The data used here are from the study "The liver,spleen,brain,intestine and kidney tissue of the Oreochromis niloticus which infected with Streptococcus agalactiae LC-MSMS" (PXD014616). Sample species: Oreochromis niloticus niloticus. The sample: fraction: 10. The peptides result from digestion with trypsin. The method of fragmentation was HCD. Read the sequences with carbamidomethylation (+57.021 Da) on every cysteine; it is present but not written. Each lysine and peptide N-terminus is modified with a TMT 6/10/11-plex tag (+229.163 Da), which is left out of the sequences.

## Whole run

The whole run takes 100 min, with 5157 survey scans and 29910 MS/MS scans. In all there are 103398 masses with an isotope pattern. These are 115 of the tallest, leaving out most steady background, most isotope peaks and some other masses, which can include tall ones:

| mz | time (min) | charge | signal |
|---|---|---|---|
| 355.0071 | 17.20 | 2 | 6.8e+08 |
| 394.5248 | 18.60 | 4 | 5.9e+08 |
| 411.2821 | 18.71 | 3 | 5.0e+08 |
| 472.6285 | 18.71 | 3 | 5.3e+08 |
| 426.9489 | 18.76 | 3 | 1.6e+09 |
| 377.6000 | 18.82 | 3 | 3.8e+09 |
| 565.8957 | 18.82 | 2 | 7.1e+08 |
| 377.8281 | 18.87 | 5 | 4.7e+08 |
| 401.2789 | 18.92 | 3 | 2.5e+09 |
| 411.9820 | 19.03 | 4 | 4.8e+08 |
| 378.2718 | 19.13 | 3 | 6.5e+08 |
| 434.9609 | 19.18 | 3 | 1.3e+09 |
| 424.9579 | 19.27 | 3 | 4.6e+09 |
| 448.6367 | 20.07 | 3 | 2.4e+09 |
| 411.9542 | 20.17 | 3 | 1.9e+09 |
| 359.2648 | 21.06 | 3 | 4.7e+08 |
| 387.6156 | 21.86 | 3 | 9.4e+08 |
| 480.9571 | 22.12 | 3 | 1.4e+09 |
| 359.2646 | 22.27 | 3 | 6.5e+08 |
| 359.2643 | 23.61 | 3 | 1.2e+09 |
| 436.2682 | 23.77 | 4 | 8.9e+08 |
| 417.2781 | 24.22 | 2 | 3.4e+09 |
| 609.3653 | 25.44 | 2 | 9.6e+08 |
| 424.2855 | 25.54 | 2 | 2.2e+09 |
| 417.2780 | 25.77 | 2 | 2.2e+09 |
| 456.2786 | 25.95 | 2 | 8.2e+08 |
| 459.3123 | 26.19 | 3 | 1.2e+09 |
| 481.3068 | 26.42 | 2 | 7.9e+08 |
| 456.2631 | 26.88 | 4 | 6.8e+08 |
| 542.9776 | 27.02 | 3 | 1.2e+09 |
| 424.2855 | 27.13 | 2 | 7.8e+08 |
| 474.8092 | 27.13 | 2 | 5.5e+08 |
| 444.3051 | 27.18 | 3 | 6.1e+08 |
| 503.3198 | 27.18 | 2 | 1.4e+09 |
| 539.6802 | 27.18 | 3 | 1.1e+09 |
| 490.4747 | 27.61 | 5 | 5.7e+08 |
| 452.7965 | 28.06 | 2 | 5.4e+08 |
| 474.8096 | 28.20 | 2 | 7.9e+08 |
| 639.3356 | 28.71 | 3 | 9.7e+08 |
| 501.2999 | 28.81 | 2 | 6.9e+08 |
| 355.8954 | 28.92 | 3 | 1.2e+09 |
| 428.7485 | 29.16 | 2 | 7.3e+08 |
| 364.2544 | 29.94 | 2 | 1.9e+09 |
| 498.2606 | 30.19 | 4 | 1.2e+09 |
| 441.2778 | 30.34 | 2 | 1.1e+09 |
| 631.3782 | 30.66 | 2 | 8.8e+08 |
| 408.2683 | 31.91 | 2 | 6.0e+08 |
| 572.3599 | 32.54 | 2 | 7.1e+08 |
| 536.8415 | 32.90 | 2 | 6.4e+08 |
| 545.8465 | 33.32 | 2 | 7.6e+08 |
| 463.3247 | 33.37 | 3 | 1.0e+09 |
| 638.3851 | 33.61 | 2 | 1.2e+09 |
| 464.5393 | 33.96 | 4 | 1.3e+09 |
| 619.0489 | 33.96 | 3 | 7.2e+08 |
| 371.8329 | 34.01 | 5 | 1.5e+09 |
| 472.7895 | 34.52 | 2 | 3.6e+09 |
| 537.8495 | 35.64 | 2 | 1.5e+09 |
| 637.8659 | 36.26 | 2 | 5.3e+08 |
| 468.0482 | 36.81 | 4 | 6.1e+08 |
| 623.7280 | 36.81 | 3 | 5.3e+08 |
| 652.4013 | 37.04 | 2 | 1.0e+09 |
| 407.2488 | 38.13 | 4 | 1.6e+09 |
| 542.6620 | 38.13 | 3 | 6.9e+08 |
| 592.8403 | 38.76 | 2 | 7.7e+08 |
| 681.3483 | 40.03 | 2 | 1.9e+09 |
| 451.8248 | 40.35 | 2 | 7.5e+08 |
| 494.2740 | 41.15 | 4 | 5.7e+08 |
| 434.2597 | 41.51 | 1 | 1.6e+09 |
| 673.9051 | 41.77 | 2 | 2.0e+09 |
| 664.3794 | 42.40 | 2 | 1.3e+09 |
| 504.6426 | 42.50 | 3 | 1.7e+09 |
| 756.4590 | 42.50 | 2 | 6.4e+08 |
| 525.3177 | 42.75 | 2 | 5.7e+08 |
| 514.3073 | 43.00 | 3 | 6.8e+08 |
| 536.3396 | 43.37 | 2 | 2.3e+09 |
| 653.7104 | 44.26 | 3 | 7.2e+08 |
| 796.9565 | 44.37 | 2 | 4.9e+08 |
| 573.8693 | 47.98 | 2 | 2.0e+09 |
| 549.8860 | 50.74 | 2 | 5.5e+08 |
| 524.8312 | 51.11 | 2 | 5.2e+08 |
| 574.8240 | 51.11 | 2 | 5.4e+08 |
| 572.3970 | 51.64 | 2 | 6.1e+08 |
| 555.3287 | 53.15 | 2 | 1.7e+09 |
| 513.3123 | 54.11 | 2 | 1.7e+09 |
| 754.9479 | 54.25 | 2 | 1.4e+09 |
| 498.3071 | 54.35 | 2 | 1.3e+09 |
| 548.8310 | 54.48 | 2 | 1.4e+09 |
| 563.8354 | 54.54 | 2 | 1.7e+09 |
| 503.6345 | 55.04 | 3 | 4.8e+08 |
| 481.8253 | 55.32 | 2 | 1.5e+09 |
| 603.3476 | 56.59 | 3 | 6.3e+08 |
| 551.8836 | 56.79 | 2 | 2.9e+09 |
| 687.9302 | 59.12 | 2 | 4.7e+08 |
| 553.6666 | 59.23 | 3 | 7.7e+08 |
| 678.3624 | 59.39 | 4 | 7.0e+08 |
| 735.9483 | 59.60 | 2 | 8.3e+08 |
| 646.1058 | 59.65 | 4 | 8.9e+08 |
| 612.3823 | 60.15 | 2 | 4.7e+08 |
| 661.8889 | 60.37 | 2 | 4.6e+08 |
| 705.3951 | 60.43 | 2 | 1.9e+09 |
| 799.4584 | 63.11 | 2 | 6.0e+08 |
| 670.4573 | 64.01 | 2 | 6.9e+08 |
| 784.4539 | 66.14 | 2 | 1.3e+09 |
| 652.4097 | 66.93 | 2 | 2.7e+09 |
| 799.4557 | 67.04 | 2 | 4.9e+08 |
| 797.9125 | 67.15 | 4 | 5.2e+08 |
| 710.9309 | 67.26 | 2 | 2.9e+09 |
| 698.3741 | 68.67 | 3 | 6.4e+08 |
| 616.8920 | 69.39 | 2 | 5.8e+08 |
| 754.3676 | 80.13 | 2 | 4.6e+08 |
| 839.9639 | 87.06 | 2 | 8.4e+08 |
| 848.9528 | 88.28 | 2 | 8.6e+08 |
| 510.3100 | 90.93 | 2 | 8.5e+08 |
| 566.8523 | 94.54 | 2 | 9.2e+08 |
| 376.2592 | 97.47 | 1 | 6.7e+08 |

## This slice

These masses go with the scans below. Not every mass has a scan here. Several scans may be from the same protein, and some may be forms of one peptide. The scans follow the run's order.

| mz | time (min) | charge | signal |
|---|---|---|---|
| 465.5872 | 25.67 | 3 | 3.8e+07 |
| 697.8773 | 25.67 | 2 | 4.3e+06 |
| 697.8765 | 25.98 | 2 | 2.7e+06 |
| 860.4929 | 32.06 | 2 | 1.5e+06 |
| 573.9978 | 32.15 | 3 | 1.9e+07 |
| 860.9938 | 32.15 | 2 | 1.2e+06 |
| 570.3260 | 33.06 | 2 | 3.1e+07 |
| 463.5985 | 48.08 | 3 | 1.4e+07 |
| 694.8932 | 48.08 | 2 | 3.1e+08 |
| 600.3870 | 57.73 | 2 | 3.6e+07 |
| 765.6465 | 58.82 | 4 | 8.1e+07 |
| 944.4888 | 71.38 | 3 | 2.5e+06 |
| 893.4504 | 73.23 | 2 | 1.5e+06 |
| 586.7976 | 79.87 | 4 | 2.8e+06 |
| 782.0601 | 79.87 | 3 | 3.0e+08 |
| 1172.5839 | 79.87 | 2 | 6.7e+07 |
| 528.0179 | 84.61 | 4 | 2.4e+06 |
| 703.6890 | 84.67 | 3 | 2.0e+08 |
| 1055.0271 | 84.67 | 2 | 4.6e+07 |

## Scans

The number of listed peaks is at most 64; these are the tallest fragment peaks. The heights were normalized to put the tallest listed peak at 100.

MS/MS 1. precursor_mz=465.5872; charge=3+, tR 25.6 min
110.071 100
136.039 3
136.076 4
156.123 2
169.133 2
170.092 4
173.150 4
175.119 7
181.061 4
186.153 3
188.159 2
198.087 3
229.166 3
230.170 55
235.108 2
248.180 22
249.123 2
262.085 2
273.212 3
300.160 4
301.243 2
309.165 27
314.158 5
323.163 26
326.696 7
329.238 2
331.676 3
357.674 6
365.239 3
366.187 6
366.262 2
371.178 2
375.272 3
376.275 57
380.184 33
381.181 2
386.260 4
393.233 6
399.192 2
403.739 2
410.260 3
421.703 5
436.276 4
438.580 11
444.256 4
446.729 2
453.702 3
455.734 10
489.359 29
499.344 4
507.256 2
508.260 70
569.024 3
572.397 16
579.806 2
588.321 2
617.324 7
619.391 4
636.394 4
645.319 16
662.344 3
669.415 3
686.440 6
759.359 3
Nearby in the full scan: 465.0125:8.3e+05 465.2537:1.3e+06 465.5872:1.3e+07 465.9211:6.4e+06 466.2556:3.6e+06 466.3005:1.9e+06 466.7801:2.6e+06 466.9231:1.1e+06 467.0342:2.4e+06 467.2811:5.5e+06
Putative peptide: YDHNM(ox)LK
Match confidence: 0.99
Not ruled out: none found
Protein: Fibrinogen alpha/beta/gamma chain coiled coil domain-containing protein (I3K9D2)
Peak labels: 376.275 is y1, 489.359 is y2, 636.394 is y3, 444.256 is y5++, 393.233 is b1, 508.260 is b2, 645.319 is b3, 323.163 is b3++, 759.359 is b4, 380.184 is b4++, 453.702 is b5++, 572.397 is y3-CH4SO, 686.440 is y4-CH4SO, 314.158 is b3-H2O++, 371.178 is b4-H2O++, 365.239 is a1, 617.324 is a3, 262.085 is int NM(ox), 110.071 is imm(H), 136.076 is imm(Y), 230.170 is tag ion

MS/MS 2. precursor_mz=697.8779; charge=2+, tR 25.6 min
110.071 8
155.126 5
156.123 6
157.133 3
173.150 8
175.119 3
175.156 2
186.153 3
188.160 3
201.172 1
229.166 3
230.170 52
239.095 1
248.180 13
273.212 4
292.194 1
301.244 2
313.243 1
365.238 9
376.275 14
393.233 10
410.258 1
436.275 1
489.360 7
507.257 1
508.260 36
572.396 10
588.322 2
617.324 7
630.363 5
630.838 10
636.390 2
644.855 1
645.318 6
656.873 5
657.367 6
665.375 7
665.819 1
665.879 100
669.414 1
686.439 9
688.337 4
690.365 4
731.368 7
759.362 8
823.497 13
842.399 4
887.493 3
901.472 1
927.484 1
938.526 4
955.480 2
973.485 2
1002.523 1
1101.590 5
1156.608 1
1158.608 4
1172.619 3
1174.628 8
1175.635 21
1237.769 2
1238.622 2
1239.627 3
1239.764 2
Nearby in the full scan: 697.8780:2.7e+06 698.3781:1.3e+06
The same neutral mass as scan 1, at another charge and at about the same time. The peaks in common include that scan's b1, b2, b3, b4, y1, y2 and y3.
Putative peptide: YDHNM(ox)LK
Match confidence: 0.99
Not ruled out: none found
Protein: Fibrinogen alpha/beta/gamma chain coiled coil domain-containing protein (I3K9D2)
Peak labels: 376.275 is y1, 489.360 is y2, 636.390 is y3, 887.493 is y5, 1002.523 is y6, 393.233 is b1, 508.260 is b2, 645.318 is b3, 759.362 is b4, 572.396 is y3-CH4SO, 686.439 is y4-CH4SO, 823.497 is y5-CH4SO, 938.526 is y6-CH4SO, 842.399 is b5-CH4SO, 955.480 is b6-CH4SO, 365.238 is a1, 617.324 is a3, 731.368 is a4, 665.879 is precursor-CH4SO++, 110.071 is imm(H), 230.170 is tag ion

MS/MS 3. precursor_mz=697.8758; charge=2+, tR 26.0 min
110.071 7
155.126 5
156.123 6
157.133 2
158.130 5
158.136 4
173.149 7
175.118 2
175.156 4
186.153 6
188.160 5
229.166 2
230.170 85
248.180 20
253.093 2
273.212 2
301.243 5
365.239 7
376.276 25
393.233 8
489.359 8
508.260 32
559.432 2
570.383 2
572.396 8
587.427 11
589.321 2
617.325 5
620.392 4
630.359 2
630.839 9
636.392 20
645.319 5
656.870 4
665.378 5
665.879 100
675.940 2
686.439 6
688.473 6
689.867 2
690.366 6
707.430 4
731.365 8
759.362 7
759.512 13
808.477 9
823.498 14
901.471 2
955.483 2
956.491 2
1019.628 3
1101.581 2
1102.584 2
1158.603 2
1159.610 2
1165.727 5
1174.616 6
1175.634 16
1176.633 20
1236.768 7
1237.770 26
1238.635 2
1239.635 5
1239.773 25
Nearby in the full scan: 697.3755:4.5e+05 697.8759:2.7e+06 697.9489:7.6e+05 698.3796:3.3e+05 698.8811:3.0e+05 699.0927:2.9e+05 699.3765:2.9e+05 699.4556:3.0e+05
Same neutral mass as scan 1, in a different charge state and at about the same time. Shared peaks include that scan's b1, b2, b3, b4, y1, y2 and y3.
Putative peptide: YDHNM(ox)LK
Match confidence: 0.99
Not ruled out: none found
Protein: Fibrinogen alpha/beta/gamma chain coiled coil domain-containing protein (I3K9D2)
Peak labels: 376.276 is y1, 489.359 is y2, 636.392 is y3, 393.233 is b1, 508.260 is b2, 645.319 is b3, 759.362 is b4, 572.396 is y3-CH4SO, 686.439 is y4-CH4SO, 823.498 is y5-CH4SO, 955.483 is b6-CH4SO, 365.239 is a1, 617.325 is a3, 731.365 is a4, 665.879 is precursor-CH4SO++, 110.071 is imm(H), 230.170 is tag ion, 956.491 is b6-CH4SO isotope

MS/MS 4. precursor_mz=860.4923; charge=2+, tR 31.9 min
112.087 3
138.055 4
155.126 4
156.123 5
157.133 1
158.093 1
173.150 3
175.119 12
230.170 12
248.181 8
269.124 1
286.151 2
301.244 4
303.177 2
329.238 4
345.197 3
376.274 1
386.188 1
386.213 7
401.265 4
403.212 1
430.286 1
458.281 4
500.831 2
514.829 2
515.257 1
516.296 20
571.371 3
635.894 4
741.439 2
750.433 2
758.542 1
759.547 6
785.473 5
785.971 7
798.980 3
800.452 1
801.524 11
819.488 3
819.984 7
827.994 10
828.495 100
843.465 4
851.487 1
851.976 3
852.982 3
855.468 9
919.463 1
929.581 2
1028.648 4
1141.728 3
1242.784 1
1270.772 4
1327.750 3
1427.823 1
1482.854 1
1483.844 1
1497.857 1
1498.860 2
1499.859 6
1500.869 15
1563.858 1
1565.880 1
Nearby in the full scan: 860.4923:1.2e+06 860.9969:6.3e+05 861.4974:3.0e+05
Putative peptide: VKDQVIEM(ox)QR
Match confidence: 0.99
Not ruled out: none found
Protein: Fibrinogen alpha/beta/gamma chain coiled coil domain-containing protein (I3K9D2)
Peak labels: 175.119 is y1, 303.177 is y2, 919.463 is y7, 329.238 is b1, 801.524 is b3, 929.581 is b4, 1028.648 is b5, 514.829 is b5++, 1141.728 is b6, 571.371 is b6++, 1270.772 is b7, 635.894 is b7++, 158.093 is y1-NH3, 286.151 is y2-NH3, 386.213 is y3-CH4SO, 515.257 is y4-CH4SO, 855.468 is y7-CH4SO, 1327.750 is y9-CH4SO, 301.244 is a1, 1242.784 is a7, 828.495 is precursor-CH4SO++, 851.487 is precursor-H2O++, 851.976 is precursor-NH3++, 112.087 is imm(R-NH3), 230.170 is tag ion

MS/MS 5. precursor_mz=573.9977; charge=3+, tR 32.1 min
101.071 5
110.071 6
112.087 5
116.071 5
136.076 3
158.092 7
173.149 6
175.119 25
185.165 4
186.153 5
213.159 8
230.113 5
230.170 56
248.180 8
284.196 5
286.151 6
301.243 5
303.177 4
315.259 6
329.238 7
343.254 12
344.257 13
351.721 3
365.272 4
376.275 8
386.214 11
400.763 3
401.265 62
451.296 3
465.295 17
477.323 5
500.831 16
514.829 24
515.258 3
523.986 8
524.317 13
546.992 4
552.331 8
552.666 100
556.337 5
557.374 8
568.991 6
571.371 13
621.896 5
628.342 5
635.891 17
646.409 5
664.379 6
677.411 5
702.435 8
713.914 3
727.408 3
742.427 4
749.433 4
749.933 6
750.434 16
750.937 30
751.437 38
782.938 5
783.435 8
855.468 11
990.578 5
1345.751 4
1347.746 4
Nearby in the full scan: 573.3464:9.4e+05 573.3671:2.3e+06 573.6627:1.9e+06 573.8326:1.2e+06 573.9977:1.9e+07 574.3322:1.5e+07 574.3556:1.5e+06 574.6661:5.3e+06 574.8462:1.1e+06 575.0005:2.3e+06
Same neutral mass as scan 4, at another charge and at about the same time. Shared peaks include scan 4's b1, b5++, b6++, b7++, y1 and y2.
Putative peptide: VKDQVIEM(ox)QR
Match confidence: 0.99
Not ruled out: none found
Protein: Fibrinogen alpha/beta/gamma chain coiled coil domain-containing protein (I3K9D2)
Peak labels: 175.119 is y1, 303.177 is y2, 329.238 is b1, 401.265 is b3++, 465.295 is b4++, 514.829 is b5++, 571.371 is b6++, 635.891 is b7++, 158.092 is y1-NH3, 286.151 is y2-NH3, 386.214 is y3-CH4SO, 515.258 is y4-CH4SO, 628.342 is y5-CH4SO, 727.408 is y6-CH4SO, 855.468 is y7-CH4SO, 301.243 is a1, 552.666 is precursor-CH4SO+++, 101.071 is imm(Q), 112.087 is imm(R-NH3), 230.170 is tag ion

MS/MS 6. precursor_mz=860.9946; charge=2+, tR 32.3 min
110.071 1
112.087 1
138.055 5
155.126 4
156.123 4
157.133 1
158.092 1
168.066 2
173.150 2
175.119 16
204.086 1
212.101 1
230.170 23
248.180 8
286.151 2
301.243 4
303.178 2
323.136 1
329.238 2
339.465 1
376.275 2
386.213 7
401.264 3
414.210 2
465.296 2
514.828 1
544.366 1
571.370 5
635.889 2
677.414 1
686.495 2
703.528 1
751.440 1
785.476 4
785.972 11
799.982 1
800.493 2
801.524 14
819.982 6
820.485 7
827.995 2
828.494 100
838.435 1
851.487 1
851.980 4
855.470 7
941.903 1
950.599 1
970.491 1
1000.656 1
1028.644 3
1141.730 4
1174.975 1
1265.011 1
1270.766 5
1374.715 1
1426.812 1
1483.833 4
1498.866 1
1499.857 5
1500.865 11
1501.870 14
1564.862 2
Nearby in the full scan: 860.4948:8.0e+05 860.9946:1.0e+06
Putative peptide: VKDQVIEM(ox)QR isolated at M+1
Match confidence: 0.99
Not ruled out: none found
Protein: Fibrinogen alpha/beta/gamma chain coiled coil domain-containing protein (I3K9D2)
Peak labels: 175.119 is y1, 303.178 is y2, 329.238 is b1, 686.495 is b2, 801.524 is b3, 1028.644 is b5, 514.828 is b5++, 1141.730 is b6, 571.370 is b6++, 1270.766 is b7, 635.889 is b7++, 158.092 is y1-NH3, 286.151 is y2-NH3, 386.213 is y3-CH4SO, 855.470 is y7-CH4SO, 970.491 is y8-CH4SO, 1374.715 is y9-NH3, 301.243 is a1, 1000.656 is a5, 828.494 is precursor-CH4SO++, 851.487 is precursor-H2O++, 851.980 is precursor-NH3++, 112.087 is imm(R-NH3), 230.170 is tag ion

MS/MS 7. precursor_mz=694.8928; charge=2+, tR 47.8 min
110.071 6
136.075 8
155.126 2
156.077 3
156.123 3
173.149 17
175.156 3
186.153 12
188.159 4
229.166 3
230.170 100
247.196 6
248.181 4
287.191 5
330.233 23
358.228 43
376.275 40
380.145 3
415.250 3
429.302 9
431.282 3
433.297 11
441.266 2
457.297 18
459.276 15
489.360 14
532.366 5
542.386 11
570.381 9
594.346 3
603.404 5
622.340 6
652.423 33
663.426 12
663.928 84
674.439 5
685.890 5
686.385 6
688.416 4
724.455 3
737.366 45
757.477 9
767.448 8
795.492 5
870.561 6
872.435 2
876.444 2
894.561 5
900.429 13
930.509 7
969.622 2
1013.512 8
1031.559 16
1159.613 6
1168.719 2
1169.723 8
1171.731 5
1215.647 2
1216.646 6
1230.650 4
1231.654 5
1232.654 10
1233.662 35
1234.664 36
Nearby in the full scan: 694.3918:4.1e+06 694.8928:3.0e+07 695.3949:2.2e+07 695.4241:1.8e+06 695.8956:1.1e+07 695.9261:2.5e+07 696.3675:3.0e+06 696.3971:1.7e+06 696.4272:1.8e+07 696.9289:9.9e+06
Putative peptide: QTYDYLK
Match confidence: 0.99
Not ruled out: none found
Protein: Fibrinogen alpha/beta/gamma chain coiled coil domain-containing protein (I3K9D2)
Peak labels: 376.275 is y1, 489.360 is y2, 652.423 is y3, 767.448 is y4, 930.509 is y5, 1031.559 is y6, 358.228 is b1, 459.276 is b2, 622.340 is b3, 737.366 is b4, 900.429 is b5, 1013.512 is b6, 441.266 is b2-H2O, 330.233 is a1, 431.282 is a2, 594.346 is a3, 872.435 is a5, 685.890 is precursor-H2O++, 686.385 is precursor-NH3++, 380.145 is int TYD, 136.075 is imm(Y), 230.170 is tag ion

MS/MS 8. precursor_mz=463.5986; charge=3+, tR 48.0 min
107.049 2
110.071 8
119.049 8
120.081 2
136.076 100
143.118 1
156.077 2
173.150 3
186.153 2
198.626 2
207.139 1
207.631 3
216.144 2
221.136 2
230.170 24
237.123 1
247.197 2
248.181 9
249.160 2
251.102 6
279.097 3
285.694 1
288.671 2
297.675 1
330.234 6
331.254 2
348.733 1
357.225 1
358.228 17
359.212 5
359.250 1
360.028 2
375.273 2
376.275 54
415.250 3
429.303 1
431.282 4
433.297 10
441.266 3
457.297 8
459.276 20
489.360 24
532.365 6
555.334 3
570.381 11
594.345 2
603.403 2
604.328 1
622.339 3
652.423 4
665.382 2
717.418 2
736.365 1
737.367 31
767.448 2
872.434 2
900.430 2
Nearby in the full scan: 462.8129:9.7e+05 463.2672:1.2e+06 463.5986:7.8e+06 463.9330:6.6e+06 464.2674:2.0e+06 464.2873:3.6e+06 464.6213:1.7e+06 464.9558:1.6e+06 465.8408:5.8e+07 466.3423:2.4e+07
Same neutral mass as scan 7, in a different charge state and at about the same time. Recurring here: scan 7's b2, b3, b4, b5, y1, y2, y3 and y4.
Putative peptide: QTYDYLK
Match confidence: 0.98
Not ruled out: none found
Protein: Fibrinogen alpha/beta/gamma chain coiled coil domain-containing protein (I3K9D2)
Peak labels: 376.275 is y1, 489.360 is y2, 652.423 is y3, 767.448 is y4, 358.228 is b1, 459.276 is b2, 622.339 is b3, 737.367 is b4, 900.430 is b5, 359.250 is y1-NH3, 441.266 is b2-H2O, 604.328 is b3-H2O, 330.234 is a1, 431.282 is a2, 594.345 is a3, 872.434 is a5, 251.102 is int YD-CO, 279.097 is int YD, 136.076 is imm(Y), 230.170 is tag ion

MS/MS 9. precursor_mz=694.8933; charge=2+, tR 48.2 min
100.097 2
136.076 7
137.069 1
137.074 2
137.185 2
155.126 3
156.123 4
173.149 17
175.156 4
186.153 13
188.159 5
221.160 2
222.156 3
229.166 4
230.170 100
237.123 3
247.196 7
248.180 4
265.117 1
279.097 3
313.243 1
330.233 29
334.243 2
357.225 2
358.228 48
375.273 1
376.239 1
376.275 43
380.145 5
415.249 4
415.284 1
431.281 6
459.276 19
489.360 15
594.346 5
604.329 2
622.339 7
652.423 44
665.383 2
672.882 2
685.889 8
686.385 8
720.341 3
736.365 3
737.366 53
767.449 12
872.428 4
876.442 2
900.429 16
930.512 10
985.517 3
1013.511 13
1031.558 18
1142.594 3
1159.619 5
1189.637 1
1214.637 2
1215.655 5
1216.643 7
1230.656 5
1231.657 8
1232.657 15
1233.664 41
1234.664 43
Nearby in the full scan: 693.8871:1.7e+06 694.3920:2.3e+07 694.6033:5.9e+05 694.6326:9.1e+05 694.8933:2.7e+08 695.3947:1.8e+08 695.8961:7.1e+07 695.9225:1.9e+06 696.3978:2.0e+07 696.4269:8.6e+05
Same precursor as scan 7 and at about the same time. Recurring here: that scan's b5, b6, y1, y2, y3, y4, y5 and y6.
Putative peptide: QTYDYLK
Match confidence: 0.99
Not ruled out: none found
Protein: Fibrinogen alpha/beta/gamma chain coiled coil domain-containing protein (I3K9D2)
Peak labels: 376.275 is y1, 489.360 is y2, 652.423 is y3, 767.449 is y4, 930.512 is y5, 1031.558 is y6, 358.228 is b1, 459.276 is b2, 622.339 is b3, 737.366 is b4, 900.429 is b5, 1013.511 is b6, 604.329 is b3-H2O, 720.341 is b4-NH3, 330.233 is a1, 431.281 is a2, 594.346 is a3, 872.428 is a5, 985.517 is a6, 685.889 is precursor-H2O++, 686.385 is precursor-NH3++, 237.123 is int TY-CO, 265.117 is int TY, 279.097 is int YD, 380.145 is int TYD, 136.076 is imm(Y), 230.170 is tag ion

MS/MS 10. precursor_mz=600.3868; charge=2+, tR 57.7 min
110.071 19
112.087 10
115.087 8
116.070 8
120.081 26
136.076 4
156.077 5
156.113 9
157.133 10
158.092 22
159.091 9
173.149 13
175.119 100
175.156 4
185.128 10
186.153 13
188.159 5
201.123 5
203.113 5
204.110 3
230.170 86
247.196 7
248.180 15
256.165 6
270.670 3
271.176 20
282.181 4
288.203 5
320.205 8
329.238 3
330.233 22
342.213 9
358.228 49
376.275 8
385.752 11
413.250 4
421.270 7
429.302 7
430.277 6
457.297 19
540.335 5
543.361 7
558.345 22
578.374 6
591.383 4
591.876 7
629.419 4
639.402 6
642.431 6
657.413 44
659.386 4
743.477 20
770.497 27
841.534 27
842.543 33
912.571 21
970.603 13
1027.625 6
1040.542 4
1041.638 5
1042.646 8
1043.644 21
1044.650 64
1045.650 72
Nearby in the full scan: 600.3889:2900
Putative peptide: QVTVLAALR
Match confidence: 0.99
Not ruled out: none found
Protein: Fibrinogen alpha/beta/gamma chain coiled coil domain-containing protein (I3K9D2)
Peak labels: 175.119 is y1, 288.203 is y2, 430.277 is y4, 543.361 is y5, 642.431 is y6, 743.477 is y7, 842.543 is y8, 358.228 is b1, 457.297 is b2, 558.345 is b3, 657.413 is b4, 770.497 is b5, 841.534 is b6, 912.571 is b7, 158.092 is y1-NH3, 271.176 is y2-NH3, 342.213 is y3-NH3, 413.250 is y4-NH3, 540.335 is b3-H2O, 639.402 is b4-H2O, 330.233 is a1, 429.302 is a2, 629.419 is a4, 591.383 is precursor-H2O++, 591.876 is precursor-NH3++, 157.133 is int LA-CO, 185.128 is int LA, 201.123 is int VT, 256.165 is int LAA, 112.087 is imm(R-NH3), 230.170 is tag ion

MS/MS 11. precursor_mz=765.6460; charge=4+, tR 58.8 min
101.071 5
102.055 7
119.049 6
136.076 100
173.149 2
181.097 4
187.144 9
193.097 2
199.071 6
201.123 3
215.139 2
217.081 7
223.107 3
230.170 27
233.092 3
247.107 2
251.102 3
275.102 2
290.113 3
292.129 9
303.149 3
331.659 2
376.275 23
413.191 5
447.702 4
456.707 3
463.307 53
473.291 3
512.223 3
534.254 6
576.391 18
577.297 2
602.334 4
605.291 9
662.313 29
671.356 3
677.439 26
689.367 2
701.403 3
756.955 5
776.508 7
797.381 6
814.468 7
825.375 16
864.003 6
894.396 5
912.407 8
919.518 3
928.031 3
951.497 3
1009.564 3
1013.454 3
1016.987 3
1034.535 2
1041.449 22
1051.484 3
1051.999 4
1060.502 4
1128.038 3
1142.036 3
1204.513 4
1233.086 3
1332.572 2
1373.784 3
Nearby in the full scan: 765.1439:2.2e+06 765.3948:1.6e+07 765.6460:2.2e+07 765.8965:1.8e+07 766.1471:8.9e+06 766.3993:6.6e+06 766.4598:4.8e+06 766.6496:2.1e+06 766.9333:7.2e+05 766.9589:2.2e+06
Putative peptide: GSCAGYSEYQVDKESYVTLSK isolated at M+1
Match confidence: 0.99
Not ruled out: none found
Protein: Fibrinogen alpha/beta/gamma chain coiled coil domain-containing protein (I3K9D2)
Peak labels: 376.275 is y1, 463.307 is y2, 576.391 is y3, 677.439 is y4, 776.508 is y5, 756.955 is y9++, 814.468 is y10++, 864.003 is y11++, 928.031 is y12++, 1009.564 is y13++, 534.254 is b3, 605.291 is b4, 662.313 is b5, 825.375 is b6, 912.407 is b7, 1041.449 is b8, 1204.513 is b9, 1332.572 is b10, 1016.987 is b14++, 1060.502 is b15++, 1142.036 is b16++, 919.518 is y12-NH3++, 894.396 is b7-H2O, 1051.999 is b15-NH3++, 1233.086 is b18-H2O++, 577.297 is a4, 797.381 is a6, 1013.454 is a8, 187.144 is int TL-CO, 199.071 is int SE-H2O, 201.123 is int VT, 215.139 is int TL, 217.081 is int SE, 223.107 is int YS-CO, 233.092 is int YS-H2O, 251.102 is int YS, 292.129 is int YQ, 473.291 is int DK, 602.334 is int DKE, 689.367 is int DKES, 701.403 is int VDKE, 101.071 is imm(Q), 102.055 is imm(E), 136.076 is imm(Y), 230.170 is tag ion

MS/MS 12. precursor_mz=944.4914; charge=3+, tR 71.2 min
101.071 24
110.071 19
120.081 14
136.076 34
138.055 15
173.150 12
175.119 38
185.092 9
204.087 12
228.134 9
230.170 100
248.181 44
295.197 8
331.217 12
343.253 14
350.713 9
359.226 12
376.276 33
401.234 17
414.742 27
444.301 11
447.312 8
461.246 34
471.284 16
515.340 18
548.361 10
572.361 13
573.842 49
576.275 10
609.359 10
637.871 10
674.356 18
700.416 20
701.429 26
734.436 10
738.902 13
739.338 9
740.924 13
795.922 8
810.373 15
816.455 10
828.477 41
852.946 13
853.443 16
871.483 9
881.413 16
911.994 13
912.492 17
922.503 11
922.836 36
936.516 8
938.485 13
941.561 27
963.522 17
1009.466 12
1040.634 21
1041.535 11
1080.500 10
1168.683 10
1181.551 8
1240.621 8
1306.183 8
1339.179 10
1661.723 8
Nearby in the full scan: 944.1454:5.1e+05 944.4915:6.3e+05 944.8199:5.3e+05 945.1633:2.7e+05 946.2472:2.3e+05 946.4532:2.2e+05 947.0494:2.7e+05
Putative peptide: EKLTTDAGSDNNYFDLAQTLR isolated at M+1
Match confidence: 0.98
Not ruled out: none found
Protein: Fibrinogen alpha/beta/gamma chain coiled coil domain-containing protein (I3K9D2)
Peak labels: 175.119 is y1, 701.429 is y6, 816.455 is y7, 963.522 is y8, 1240.621 is y10, 573.842 is b6++, 609.359 is b7++, 637.871 is b8++, 738.902 is b10++, 795.922 is b11++, 852.946 is b12++, 331.217 is a1, 938.485 is precursor-NH3+++, 101.071 is imm(Q), 120.081 is imm(F), 136.076 is imm(Y), 230.170 is tag ion, 853.443 is b12++ isotope

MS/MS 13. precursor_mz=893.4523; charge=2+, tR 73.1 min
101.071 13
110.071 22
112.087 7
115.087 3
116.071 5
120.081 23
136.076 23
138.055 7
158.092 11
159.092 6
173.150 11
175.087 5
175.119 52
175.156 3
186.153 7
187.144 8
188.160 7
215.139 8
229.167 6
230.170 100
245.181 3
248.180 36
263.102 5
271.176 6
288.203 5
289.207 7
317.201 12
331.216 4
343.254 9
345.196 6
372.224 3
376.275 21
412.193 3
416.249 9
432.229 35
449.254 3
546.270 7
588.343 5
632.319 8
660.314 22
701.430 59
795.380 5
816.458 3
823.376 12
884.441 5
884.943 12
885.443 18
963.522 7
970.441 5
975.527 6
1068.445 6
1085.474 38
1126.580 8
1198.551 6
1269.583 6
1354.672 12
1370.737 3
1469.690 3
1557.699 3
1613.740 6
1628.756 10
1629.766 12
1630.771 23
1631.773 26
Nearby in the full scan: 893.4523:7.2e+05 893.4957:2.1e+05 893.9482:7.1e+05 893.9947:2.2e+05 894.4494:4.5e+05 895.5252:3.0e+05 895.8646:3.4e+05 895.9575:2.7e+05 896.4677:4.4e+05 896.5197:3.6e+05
Putative peptide: SDNNYFDLAQTLR
Match confidence: 0.99
Not ruled out: none found
Protein: Fibrinogen alpha/beta/gamma chain coiled coil domain-containing protein (I3K9D2)
Peak labels: 175.119 is y1, 288.203 is y2, 588.343 is y5, 701.430 is y6, 816.458 is y7, 963.522 is y8, 1126.580 is y9, 1354.672 is y11, 1469.690 is y12, 317.201 is b1, 432.229 is b2, 546.270 is b3, 660.314 is b4, 823.376 is b5, 970.441 is b6, 1085.474 is b7, 1198.551 is b8, 1269.583 is b9, 158.092 is y1-NH3, 271.176 is y2-NH3, 372.224 is y3-NH3, 1068.445 is b7-NH3, 289.207 is a1, 632.319 is a4, 795.380 is a5, 884.441 is precursor-H2O++, 884.943 is precursor-NH3++, 187.144 is int TL-CO, 215.139 is int TL, 263.102 is int FD, 101.071 is imm(Q), 112.087 is imm(R-NH3), 120.081 is imm(F), 136.076 is imm(Y), 230.170 is tag ion, 885.443 is precursor-NH3++ isotope

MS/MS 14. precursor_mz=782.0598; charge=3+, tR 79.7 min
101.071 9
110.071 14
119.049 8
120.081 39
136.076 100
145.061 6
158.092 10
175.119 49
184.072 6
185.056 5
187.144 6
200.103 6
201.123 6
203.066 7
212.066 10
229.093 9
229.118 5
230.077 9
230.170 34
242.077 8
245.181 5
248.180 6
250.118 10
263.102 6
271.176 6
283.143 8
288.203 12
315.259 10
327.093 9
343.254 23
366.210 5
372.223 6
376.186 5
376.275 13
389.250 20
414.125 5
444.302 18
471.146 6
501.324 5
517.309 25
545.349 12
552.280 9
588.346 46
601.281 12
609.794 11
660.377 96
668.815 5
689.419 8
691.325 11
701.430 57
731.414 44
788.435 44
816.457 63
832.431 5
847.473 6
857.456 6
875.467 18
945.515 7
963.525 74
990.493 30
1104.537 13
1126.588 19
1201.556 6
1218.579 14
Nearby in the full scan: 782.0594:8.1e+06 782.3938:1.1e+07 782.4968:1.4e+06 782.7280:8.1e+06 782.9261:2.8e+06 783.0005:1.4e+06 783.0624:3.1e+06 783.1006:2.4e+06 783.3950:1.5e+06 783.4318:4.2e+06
Against scan 13, the neutral mass is about 558.27 Da heavier. Recurring here: scan 13's y1, y2, y5, y6, y7, y8 and y9. Moved by the same mass: scan 13's b1 to 875.467 (b7 here), b2 to 990.493 (b8 here), b3 to 1104.537 (b9 here), b4 to 1218.579 (b10 here).
Putative peptide: LTTDAGSDNNYFDLAQTLR
Match confidence: 0.99
Not ruled out: none found
Protein: Fibrinogen alpha/beta/gamma chain coiled coil domain-containing protein (I3K9D2)
Peak labels: 175.119 is y1, 288.203 is y2, 389.250 is y3, 517.309 is y4, 588.346 is y5, 701.430 is y6, 816.457 is y7, 963.525 is y8, 1126.588 is y9, 343.254 is b1, 444.302 is b2, 545.349 is b3, 660.377 is b4, 731.414 is b5, 788.435 is b6, 875.467 is b7, 990.493 is b8, 1104.537 is b9, 1218.579 is b10, 158.092 is y1-NH3, 271.176 is y2-NH3, 372.223 is y3-NH3, 945.515 is y8-H2O, 857.456 is b7-H2O, 1201.556 is b10-NH3, 315.259 is a1, 847.473 is a7, 145.061 is int GS, 185.056 is int SD-H2O, 200.103 is int AQ, 201.123 is int DL-CO, 203.066 is int SD, 229.093 is int NN, 229.118 is int DL, 230.077 is int DN, 263.102 is int FD, 376.186 is int FDL, 101.071 is imm(Q), 120.081 is imm(F), 136.076 is imm(Y), 230.170 is tag ion

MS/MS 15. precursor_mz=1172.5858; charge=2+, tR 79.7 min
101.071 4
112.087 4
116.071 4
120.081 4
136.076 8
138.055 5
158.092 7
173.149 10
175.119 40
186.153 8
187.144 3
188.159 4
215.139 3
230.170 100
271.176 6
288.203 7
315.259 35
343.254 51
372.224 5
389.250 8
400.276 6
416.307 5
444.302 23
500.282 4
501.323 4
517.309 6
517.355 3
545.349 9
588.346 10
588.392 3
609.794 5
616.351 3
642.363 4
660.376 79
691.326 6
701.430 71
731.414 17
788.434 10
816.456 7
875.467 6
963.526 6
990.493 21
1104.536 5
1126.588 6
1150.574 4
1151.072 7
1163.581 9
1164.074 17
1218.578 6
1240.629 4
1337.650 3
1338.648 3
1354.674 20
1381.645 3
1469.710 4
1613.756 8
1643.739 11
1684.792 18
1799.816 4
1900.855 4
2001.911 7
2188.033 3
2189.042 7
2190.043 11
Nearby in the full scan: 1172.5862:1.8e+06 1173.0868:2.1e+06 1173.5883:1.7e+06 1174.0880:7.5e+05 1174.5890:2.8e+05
Same neutral mass as scan 14, at another charge and at about the same time. The peaks in common include that scan's y2, y3, y4, y5, y6, y7, y8 and y9.
Putative peptide: LTTDAGSDNNYFDLAQTLR
Match confidence: 0.99
Not ruled out: none found
Protein: Fibrinogen alpha/beta/gamma chain coiled coil domain-containing protein (I3K9D2)
Peak labels: 175.119 is y1, 288.203 is y2, 389.250 is y3, 517.309 is y4, 588.346 is y5, 701.430 is y6, 816.456 is y7, 963.526 is y8, 1126.588 is y9, 1240.629 is y10, 1354.674 is y11, 1469.710 is y12, 1613.756 is y14, 1684.792 is y15, 1799.816 is y16, 1900.855 is y17, 2001.911 is y18, 343.254 is b1, 444.302 is b2, 545.349 is b3, 660.376 is b4, 731.414 is b5, 788.434 is b6, 875.467 is b7, 990.493 is b8, 1104.536 is b9, 1218.578 is b10, 1381.645 is b11, 1643.739 is b13, 158.092 is y1-NH3, 271.176 is y2-NH3, 372.224 is y3-NH3, 500.282 is y4-NH3, 1337.650 is y11-NH3, 642.363 is b4-H2O, 315.259 is a1, 416.307 is a2, 517.355 is a3, 1163.581 is precursor-H2O++, 1164.074 is precursor-NH3++, 187.144 is int TL-CO, 215.139 is int TL, 101.071 is imm(Q), 112.087 is imm(R-NH3), 120.081 is imm(F), 136.076 is imm(Y), 230.170 is tag ion, 1338.648 is y11-NH3 isotope

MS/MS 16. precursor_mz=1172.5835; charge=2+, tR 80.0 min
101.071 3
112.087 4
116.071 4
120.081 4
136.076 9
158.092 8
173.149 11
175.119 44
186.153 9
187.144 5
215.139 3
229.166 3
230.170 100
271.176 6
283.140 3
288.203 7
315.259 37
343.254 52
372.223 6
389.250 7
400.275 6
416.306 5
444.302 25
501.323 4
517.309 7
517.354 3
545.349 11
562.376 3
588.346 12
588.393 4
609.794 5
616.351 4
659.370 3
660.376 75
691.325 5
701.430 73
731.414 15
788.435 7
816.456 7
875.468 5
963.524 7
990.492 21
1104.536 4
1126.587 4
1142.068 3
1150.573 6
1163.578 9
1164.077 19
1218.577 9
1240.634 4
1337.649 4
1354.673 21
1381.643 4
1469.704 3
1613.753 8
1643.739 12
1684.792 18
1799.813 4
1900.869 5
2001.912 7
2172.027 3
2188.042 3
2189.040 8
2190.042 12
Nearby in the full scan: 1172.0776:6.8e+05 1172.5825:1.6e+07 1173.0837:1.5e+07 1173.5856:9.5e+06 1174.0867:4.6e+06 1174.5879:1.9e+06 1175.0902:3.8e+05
The same precursor as scan 15 and at about the same time. Recurring here: scan 15's y10, y11, y12, y14, y15, y16, y17 and y18.
Putative peptide: LTTDAGSDNNYFDLAQTLR
Match confidence: 0.99
Not ruled out: none found
Protein: Fibrinogen alpha/beta/gamma chain coiled coil domain-containing protein (I3K9D2)
Peak labels: 175.119 is y1, 288.203 is y2, 389.250 is y3, 517.309 is y4, 588.346 is y5, 701.430 is y6, 816.456 is y7, 963.524 is y8, 1126.587 is y9, 1240.634 is y10, 1354.673 is y11, 1469.704 is y12, 1613.753 is y14, 1684.792 is y15, 1799.813 is y16, 1900.869 is y17, 2001.912 is y18, 343.254 is b1, 444.302 is b2, 545.349 is b3, 660.376 is b4, 731.414 is b5, 788.435 is b6, 875.468 is b7, 990.492 is b8, 1104.536 is b9, 1218.577 is b10, 1381.643 is b11, 1643.739 is b13, 158.092 is y1-NH3, 271.176 is y2-NH3, 372.223 is y3-NH3, 1337.649 is y11-NH3, 315.259 is a1, 416.306 is a2, 517.354 is a3, 1163.578 is precursor-H2O++, 1164.077 is precursor-NH3++, 187.144 is int TL-CO, 215.139 is int TL, 101.071 is imm(Q), 112.087 is imm(R-NH3), 120.081 is imm(F), 136.076 is imm(Y), 230.170 is tag ion

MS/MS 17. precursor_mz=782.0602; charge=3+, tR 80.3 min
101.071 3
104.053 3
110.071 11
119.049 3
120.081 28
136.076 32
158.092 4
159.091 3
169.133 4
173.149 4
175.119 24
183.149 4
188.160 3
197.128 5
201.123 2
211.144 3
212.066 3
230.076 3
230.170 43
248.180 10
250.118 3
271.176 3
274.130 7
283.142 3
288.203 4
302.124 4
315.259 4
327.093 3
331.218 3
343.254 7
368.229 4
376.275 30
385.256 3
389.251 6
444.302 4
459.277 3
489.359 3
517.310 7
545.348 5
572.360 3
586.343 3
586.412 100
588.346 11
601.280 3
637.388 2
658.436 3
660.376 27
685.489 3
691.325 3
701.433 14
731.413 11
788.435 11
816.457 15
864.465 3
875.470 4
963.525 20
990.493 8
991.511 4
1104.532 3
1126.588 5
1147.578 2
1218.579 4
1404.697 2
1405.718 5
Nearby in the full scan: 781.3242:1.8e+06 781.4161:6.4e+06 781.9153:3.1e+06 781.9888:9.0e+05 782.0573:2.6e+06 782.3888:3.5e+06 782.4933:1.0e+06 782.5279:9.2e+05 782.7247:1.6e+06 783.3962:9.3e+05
Same precursor as scan 14. Recurring here: scan 14's y2, y3, y4, y5, y6, y7, y8 and y9.
Putative peptide: LTTDAGSDNNYFDLAQTLR
Match confidence: 0.99
Not ruled out: none found
Protein: Fibrinogen alpha/beta/gamma chain coiled coil domain-containing protein (I3K9D2)
Peak labels: 175.119 is y1, 288.203 is y2, 389.251 is y3, 517.310 is y4, 588.346 is y5, 701.433 is y6, 816.457 is y7, 963.525 is y8, 1126.588 is y9, 343.254 is b1, 444.302 is b2, 545.348 is b3, 660.376 is b4, 731.413 is b5, 788.435 is b6, 875.470 is b7, 990.493 is b8, 1104.532 is b9, 1218.579 is b10, 158.092 is y1-NH3, 271.176 is y2-NH3, 315.259 is a1, 230.076 is int DN, 101.071 is imm(Q), 120.081 is imm(F), 136.076 is imm(Y), 230.170 is tag ion

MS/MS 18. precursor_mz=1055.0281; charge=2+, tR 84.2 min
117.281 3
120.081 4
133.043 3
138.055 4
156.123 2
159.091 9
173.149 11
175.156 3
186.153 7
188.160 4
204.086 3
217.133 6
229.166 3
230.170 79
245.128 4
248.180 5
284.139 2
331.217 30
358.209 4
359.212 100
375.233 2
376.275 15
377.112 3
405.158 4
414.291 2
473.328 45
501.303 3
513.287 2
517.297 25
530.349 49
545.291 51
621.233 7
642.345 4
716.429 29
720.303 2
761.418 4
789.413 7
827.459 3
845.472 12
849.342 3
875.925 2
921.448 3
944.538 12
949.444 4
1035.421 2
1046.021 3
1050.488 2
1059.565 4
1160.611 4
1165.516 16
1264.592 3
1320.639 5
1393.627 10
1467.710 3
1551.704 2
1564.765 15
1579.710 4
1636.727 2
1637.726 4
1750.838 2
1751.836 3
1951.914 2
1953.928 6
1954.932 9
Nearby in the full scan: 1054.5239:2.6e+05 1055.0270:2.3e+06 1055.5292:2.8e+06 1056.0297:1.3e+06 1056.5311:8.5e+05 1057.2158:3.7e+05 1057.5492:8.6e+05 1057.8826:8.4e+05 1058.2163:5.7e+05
Putative peptide: EWPFCTDVEWGPK
Match confidence: 0.99
Not ruled out: none found
Protein: Fibrinogen alpha/beta/gamma chain coiled coil domain-containing protein (I3K9D2)
Peak labels: 376.275 is y1, 473.328 is y2, 530.349 is y3, 716.429 is y4, 845.472 is y5, 944.538 is y6, 1059.565 is y7, 1160.611 is y8, 1320.639 is y9, 1467.710 is y10, 1564.765 is y11, 1750.838 is y12, 875.925 is y12++, 359.212 is b1, 545.291 is b2, 642.345 is b3, 789.413 is b4, 949.444 is b5, 1050.488 is b6, 1165.516 is b7, 1264.592 is b8, 1393.627 is b9, 1579.710 is b10, 1636.727 is b11, 827.459 is y5-H2O, 331.217 is a1, 517.297 is a2, 761.418 is a4, 921.448 is a5, 1551.704 is a10, 1046.021 is precursor-H2O++, 217.133 is int PF-CO, 245.128 is int PF, 284.139 is int WP, 377.112 is int CTD, 405.158 is int PFC, 621.233 is int PFCTD, 720.303 is int PFCTDV, 120.081 is imm(F), 133.043 is imm(C(cam)), 159.091 is imm(W), 230.170 is tag ion, 1637.726 is b11 isotope, 1751.836 is y12 isotope

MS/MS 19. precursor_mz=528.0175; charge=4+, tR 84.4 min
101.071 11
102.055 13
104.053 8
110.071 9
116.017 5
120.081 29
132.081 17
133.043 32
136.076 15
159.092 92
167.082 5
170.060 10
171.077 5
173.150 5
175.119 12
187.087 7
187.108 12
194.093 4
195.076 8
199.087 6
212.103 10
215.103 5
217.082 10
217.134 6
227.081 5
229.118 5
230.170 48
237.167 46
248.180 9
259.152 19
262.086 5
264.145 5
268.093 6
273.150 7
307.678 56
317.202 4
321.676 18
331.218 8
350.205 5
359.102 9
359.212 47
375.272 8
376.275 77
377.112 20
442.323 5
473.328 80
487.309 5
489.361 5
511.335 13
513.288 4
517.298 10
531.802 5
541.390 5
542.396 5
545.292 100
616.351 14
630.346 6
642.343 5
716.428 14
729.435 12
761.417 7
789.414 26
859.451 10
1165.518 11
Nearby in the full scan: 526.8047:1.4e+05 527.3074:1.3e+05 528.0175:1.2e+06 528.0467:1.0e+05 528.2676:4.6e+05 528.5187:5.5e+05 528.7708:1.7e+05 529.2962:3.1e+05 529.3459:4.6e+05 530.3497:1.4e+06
The same neutral mass as scan 18, at another charge and at about the same time. The peaks in common include scan 18's b1, b2, b3, b4, b7, y1, y2 and y4.
Putative peptide: EWPFCTDVEWGPK
Match confidence: 0.99
Not ruled out: none found
Protein: Fibrinogen alpha/beta/gamma chain coiled coil domain-containing protein (I3K9D2)
Peak labels: 376.275 is y1, 473.328 is y2, 237.167 is y2++, 716.428 is y4, 359.212 is b1, 545.292 is b2, 642.343 is b3, 789.414 is b4, 1165.518 is b7, 350.205 is y4-NH3++, 331.218 is a1, 517.298 is a2, 761.417 is a4, 187.108 is int DV-CO, 215.103 is int DV, 217.082 is int TD, 229.118 is int VE, 262.086 is int CT, 359.102 is int CTD-H2O, 377.112 is int CTD, 102.055 is imm(E), 120.081 is imm(F), 133.043 is imm(C(cam)), 159.092 is imm(W), 230.170 is tag ion

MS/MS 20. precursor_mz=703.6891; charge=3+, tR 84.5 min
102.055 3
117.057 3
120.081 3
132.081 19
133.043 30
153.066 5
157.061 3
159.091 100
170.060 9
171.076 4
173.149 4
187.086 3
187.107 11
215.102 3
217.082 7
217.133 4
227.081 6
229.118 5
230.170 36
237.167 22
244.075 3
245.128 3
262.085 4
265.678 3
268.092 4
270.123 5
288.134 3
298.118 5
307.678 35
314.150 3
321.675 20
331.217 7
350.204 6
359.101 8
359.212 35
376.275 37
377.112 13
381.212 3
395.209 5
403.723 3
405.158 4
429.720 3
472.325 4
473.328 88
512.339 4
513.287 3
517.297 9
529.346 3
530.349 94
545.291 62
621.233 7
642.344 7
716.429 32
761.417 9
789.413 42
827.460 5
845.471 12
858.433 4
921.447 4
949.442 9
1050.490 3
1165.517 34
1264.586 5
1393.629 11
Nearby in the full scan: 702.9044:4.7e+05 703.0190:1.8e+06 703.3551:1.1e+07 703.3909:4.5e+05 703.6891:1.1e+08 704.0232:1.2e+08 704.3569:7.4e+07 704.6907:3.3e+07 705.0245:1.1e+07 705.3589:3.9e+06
The same neutral mass as scan 18, in a different charge state and at about the same time. Recurring here: scan 18's b7, b8, b9, y1, y2, y3, y4 and y5.
Putative peptide: EWPFCTDVEWGPK
Match confidence: 0.99
Not ruled out: none found
Protein: Fibrinogen alpha/beta/gamma chain coiled coil domain-containing protein (I3K9D2)
Peak labels: 376.275 is y1, 473.328 is y2, 237.167 is y2++, 530.349 is y3, 265.678 is y3++, 716.429 is y4, 845.471 is y5, 359.212 is b1, 545.291 is b2, 642.344 is b3, 789.413 is b4, 949.442 is b5, 1050.490 is b6, 1165.517 is b7, 1264.586 is b8, 1393.629 is b9, 512.339 is y3-H2O, 350.204 is y4-NH3++, 827.460 is y5-H2O, 331.217 is a1, 517.297 is a2, 761.417 is a4, 921.447 is a5, 187.107 is int DV-CO, 215.102 is int DV, 217.082 is int TD, 217.133 is int PF-CO, 229.118 is int VE, 244.075 is int CT-H2O, 245.128 is int PF, 262.085 is int CT, 359.101 is int CTD-H2O, 377.112 is int CTD, 405.158 is int PFC, 621.233 is int PFCTD, 102.055 is imm(E), 120.081 is imm(F), 133.043 is imm(C(cam)), 159.091 is imm(W), 230.170 is tag ion

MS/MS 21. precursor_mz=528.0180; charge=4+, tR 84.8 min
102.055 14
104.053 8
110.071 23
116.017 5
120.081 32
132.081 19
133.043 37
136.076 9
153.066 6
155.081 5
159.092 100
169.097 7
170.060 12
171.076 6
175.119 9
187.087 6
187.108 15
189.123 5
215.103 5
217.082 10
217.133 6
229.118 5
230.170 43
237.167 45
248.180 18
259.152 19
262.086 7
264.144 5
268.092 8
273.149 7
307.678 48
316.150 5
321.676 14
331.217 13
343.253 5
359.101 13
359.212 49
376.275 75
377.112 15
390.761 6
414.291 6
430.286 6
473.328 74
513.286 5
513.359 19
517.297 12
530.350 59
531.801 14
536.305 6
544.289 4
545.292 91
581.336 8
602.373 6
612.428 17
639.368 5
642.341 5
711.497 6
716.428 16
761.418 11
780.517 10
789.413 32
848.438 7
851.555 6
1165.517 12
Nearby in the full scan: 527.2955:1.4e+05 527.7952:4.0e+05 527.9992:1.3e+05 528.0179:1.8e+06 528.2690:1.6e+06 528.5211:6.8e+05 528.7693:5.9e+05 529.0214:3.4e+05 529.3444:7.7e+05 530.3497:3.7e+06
Same neutral mass as scan 18, in a different charge state. The peaks in common include that scan's b2, b3, b4, b7, y1, y2, y3 and y4.
Putative peptide: EWPFCTDVEWGPK
Match confidence: 0.99
Not ruled out: none found
Protein: Fibrinogen alpha/beta/gamma chain coiled coil domain-containing protein (I3K9D2)
Peak labels: 376.275 is y1, 473.328 is y2, 237.167 is y2++, 530.350 is y3, 716.428 is y4, 359.212 is b1, 545.292 is b2, 642.341 is b3, 789.413 is b4, 1165.517 is b7, 331.217 is a1, 517.297 is a2, 761.418 is a4, 155.081 is int GP, 187.108 is int DV-CO, 215.103 is int DV, 217.082 is int TD, 229.118 is int VE, 262.086 is int CT, 316.150 is int TDV, 359.101 is int CTD-H2O, 377.112 is int CTD, 102.055 is imm(E), 120.081 is imm(F), 133.043 is imm(C(cam)), 159.092 is imm(W), 230.170 is tag ion

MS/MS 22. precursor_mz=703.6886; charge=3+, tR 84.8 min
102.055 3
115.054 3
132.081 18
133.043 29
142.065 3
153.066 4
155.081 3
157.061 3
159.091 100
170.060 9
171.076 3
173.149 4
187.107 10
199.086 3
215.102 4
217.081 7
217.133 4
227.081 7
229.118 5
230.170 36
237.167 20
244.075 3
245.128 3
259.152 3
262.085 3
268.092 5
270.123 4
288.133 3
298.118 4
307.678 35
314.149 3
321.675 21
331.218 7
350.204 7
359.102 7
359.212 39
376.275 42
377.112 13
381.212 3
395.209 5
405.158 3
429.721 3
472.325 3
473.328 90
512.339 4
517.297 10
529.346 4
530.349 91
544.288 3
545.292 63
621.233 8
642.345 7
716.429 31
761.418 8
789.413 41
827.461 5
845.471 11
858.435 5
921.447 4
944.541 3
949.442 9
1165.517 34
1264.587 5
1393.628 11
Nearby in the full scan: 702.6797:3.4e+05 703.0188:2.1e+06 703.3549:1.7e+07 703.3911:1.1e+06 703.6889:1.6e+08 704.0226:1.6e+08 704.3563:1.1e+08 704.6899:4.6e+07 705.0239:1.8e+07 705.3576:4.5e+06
Same neutral mass as scan 21, at another charge and at about the same time. Recurring here: scan 21's b3, b4, b7, y1, y2, y2++, y3 and y4.
Putative peptide: EWPFCTDVEWGPK
Match confidence: 0.99
Not ruled out: none found
Protein: Fibrinogen alpha/beta/gamma chain coiled coil domain-containing protein (I3K9D2)
Peak labels: 376.275 is y1, 473.328 is y2, 237.167 is y2++, 530.349 is y3, 716.429 is y4, 845.471 is y5, 944.541 is y6, 359.212 is b1, 545.292 is b2, 642.345 is b3, 789.413 is b4, 949.442 is b5, 1165.517 is b7, 1264.587 is b8, 1393.628 is b9, 512.339 is y3-H2O, 350.204 is y4-NH3++, 827.461 is y5-H2O, 331.218 is a1, 517.297 is a2, 761.418 is a4, 921.447 is a5, 155.081 is int GP, 187.107 is int DV-CO, 215.102 is int DV, 217.081 is int TD, 217.133 is int PF-CO, 229.118 is int VE, 244.075 is int CT-H2O, 245.128 is int PF, 262.085 is int CT, 359.102 is int CTD-H2O, 377.112 is int CTD, 405.158 is int PFC, 621.233 is int PFCTD, 102.055 is imm(E), 133.043 is imm(C(cam)), 159.091 is imm(W), 230.170 is tag ion

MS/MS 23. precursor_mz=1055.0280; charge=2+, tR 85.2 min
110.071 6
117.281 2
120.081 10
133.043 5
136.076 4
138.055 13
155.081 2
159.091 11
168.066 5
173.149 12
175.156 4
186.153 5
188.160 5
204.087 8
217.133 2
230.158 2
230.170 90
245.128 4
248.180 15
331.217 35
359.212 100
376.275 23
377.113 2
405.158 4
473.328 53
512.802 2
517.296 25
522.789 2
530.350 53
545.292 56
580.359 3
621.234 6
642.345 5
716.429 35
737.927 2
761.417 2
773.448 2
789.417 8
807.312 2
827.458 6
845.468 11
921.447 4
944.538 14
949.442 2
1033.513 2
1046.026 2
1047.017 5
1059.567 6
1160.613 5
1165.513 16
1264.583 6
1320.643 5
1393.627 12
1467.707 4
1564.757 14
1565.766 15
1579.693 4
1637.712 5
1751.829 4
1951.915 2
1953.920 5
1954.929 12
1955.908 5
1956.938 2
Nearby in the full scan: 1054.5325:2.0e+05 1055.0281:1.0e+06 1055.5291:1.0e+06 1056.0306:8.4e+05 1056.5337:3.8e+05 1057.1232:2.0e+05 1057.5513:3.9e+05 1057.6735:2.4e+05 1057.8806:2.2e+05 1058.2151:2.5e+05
Same precursor as scan 18. Recurring here: that scan's y4, y5, y6, y7, y8, y9, y10 and y11.
Putative peptide: EWPFCTDVEWGPK
Match confidence: 0.99
Not ruled out: none found
Protein: Fibrinogen alpha/beta/gamma chain coiled coil domain-containing protein (I3K9D2)
Peak labels: 376.275 is y1, 473.328 is y2, 530.350 is y3, 716.429 is y4, 845.468 is y5, 944.538 is y6, 1059.567 is y7, 1160.613 is y8, 1320.643 is y9, 1467.707 is y10, 1564.757 is y11, 359.212 is b1, 545.292 is b2, 642.345 is b3, 789.417 is b4, 949.442 is b5, 1165.513 is b7, 1264.583 is b8, 1393.627 is b9, 1579.693 is b10, 827.458 is y5-H2O, 331.217 is a1, 517.296 is a2, 761.417 is a4, 921.447 is a5, 1046.026 is precursor-H2O++, 155.081 is int GP, 217.133 is int PF-CO, 245.128 is int PF, 377.113 is int CTD, 405.158 is int PFC, 621.234 is int PFCTD, 120.081 is imm(F), 133.043 is imm(C(cam)), 159.091 is imm(W), 230.170 is tag ion, 1565.766 is y11 isotope

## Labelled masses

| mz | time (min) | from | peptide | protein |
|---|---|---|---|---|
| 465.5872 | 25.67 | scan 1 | YDHNM(ox)LK | Fibrinogen alpha/beta/gamma chain coiled coil domain-containing protein (I3K9D2) |
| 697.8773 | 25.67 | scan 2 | YDHNM(ox)LK | Fibrinogen alpha/beta/gamma chain coiled coil domain-containing protein (I3K9D2) |
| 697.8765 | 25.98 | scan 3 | YDHNM(ox)LK | Fibrinogen alpha/beta/gamma chain coiled coil domain-containing protein (I3K9D2) |
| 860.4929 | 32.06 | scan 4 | VKDQVIEM(ox)QR | Fibrinogen alpha/beta/gamma chain coiled coil domain-containing protein (I3K9D2) |
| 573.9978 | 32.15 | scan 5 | VKDQVIEM(ox)QR | Fibrinogen alpha/beta/gamma chain coiled coil domain-containing protein (I3K9D2) |
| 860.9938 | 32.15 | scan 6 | VKDQVIEM(ox)QR isolated at M+1 | Fibrinogen alpha/beta/gamma chain coiled coil domain-containing protein (I3K9D2) |
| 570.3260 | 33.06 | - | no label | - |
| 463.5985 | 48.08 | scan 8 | QTYDYLK | Fibrinogen alpha/beta/gamma chain coiled coil domain-containing protein (I3K9D2) |
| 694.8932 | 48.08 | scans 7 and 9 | QTYDYLK | Fibrinogen alpha/beta/gamma chain coiled coil domain-containing protein (I3K9D2) |
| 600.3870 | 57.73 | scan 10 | QVTVLAALR | Fibrinogen alpha/beta/gamma chain coiled coil domain-containing protein (I3K9D2) |
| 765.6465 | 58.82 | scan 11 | GSCAGYSEYQVDKESYVTLSK isolated at M+1 | Fibrinogen alpha/beta/gamma chain coiled coil domain-containing protein (I3K9D2) |
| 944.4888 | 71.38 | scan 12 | EKLTTDAGSDNNYFDLAQTLR isolated at M+1 | Fibrinogen alpha/beta/gamma chain coiled coil domain-containing protein (I3K9D2) |
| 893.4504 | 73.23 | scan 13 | SDNNYFDLAQTLR | Fibrinogen alpha/beta/gamma chain coiled coil domain-containing protein (I3K9D2) |
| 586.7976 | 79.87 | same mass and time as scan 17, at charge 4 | LTTDAGSDNNYFDLAQTLR | Fibrinogen alpha/beta/gamma chain coiled coil domain-containing protein (I3K9D2) |
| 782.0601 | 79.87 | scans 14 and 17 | LTTDAGSDNNYFDLAQTLR | Fibrinogen alpha/beta/gamma chain coiled coil domain-containing protein (I3K9D2) |
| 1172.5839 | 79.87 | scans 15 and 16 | LTTDAGSDNNYFDLAQTLR | Fibrinogen alpha/beta/gamma chain coiled coil domain-containing protein (I3K9D2) |
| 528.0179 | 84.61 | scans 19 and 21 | EWPFCTDVEWGPK | Fibrinogen alpha/beta/gamma chain coiled coil domain-containing protein (I3K9D2) |
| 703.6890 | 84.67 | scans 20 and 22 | EWPFCTDVEWGPK | Fibrinogen alpha/beta/gamma chain coiled coil domain-containing protein (I3K9D2) |
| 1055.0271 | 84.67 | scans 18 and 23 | EWPFCTDVEWGPK | Fibrinogen alpha/beta/gamma chain coiled coil domain-containing protein (I3K9D2) |

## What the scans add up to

- Scans 1, 2, 3, 4, 5, 6, 7, 8, 9, 10, 11, 12, 13, 14, 15, 16, 17, 18, 19, 20, 21, 22 and 23: 9 peptides of Fibrinogen alpha/beta/gamma chain coiled coil domain-containing protein (I3K9D2). These scans cover residues 42-54, 68-74, 99-126, 139-147, 150-159 and 173-193 of its 730 residues.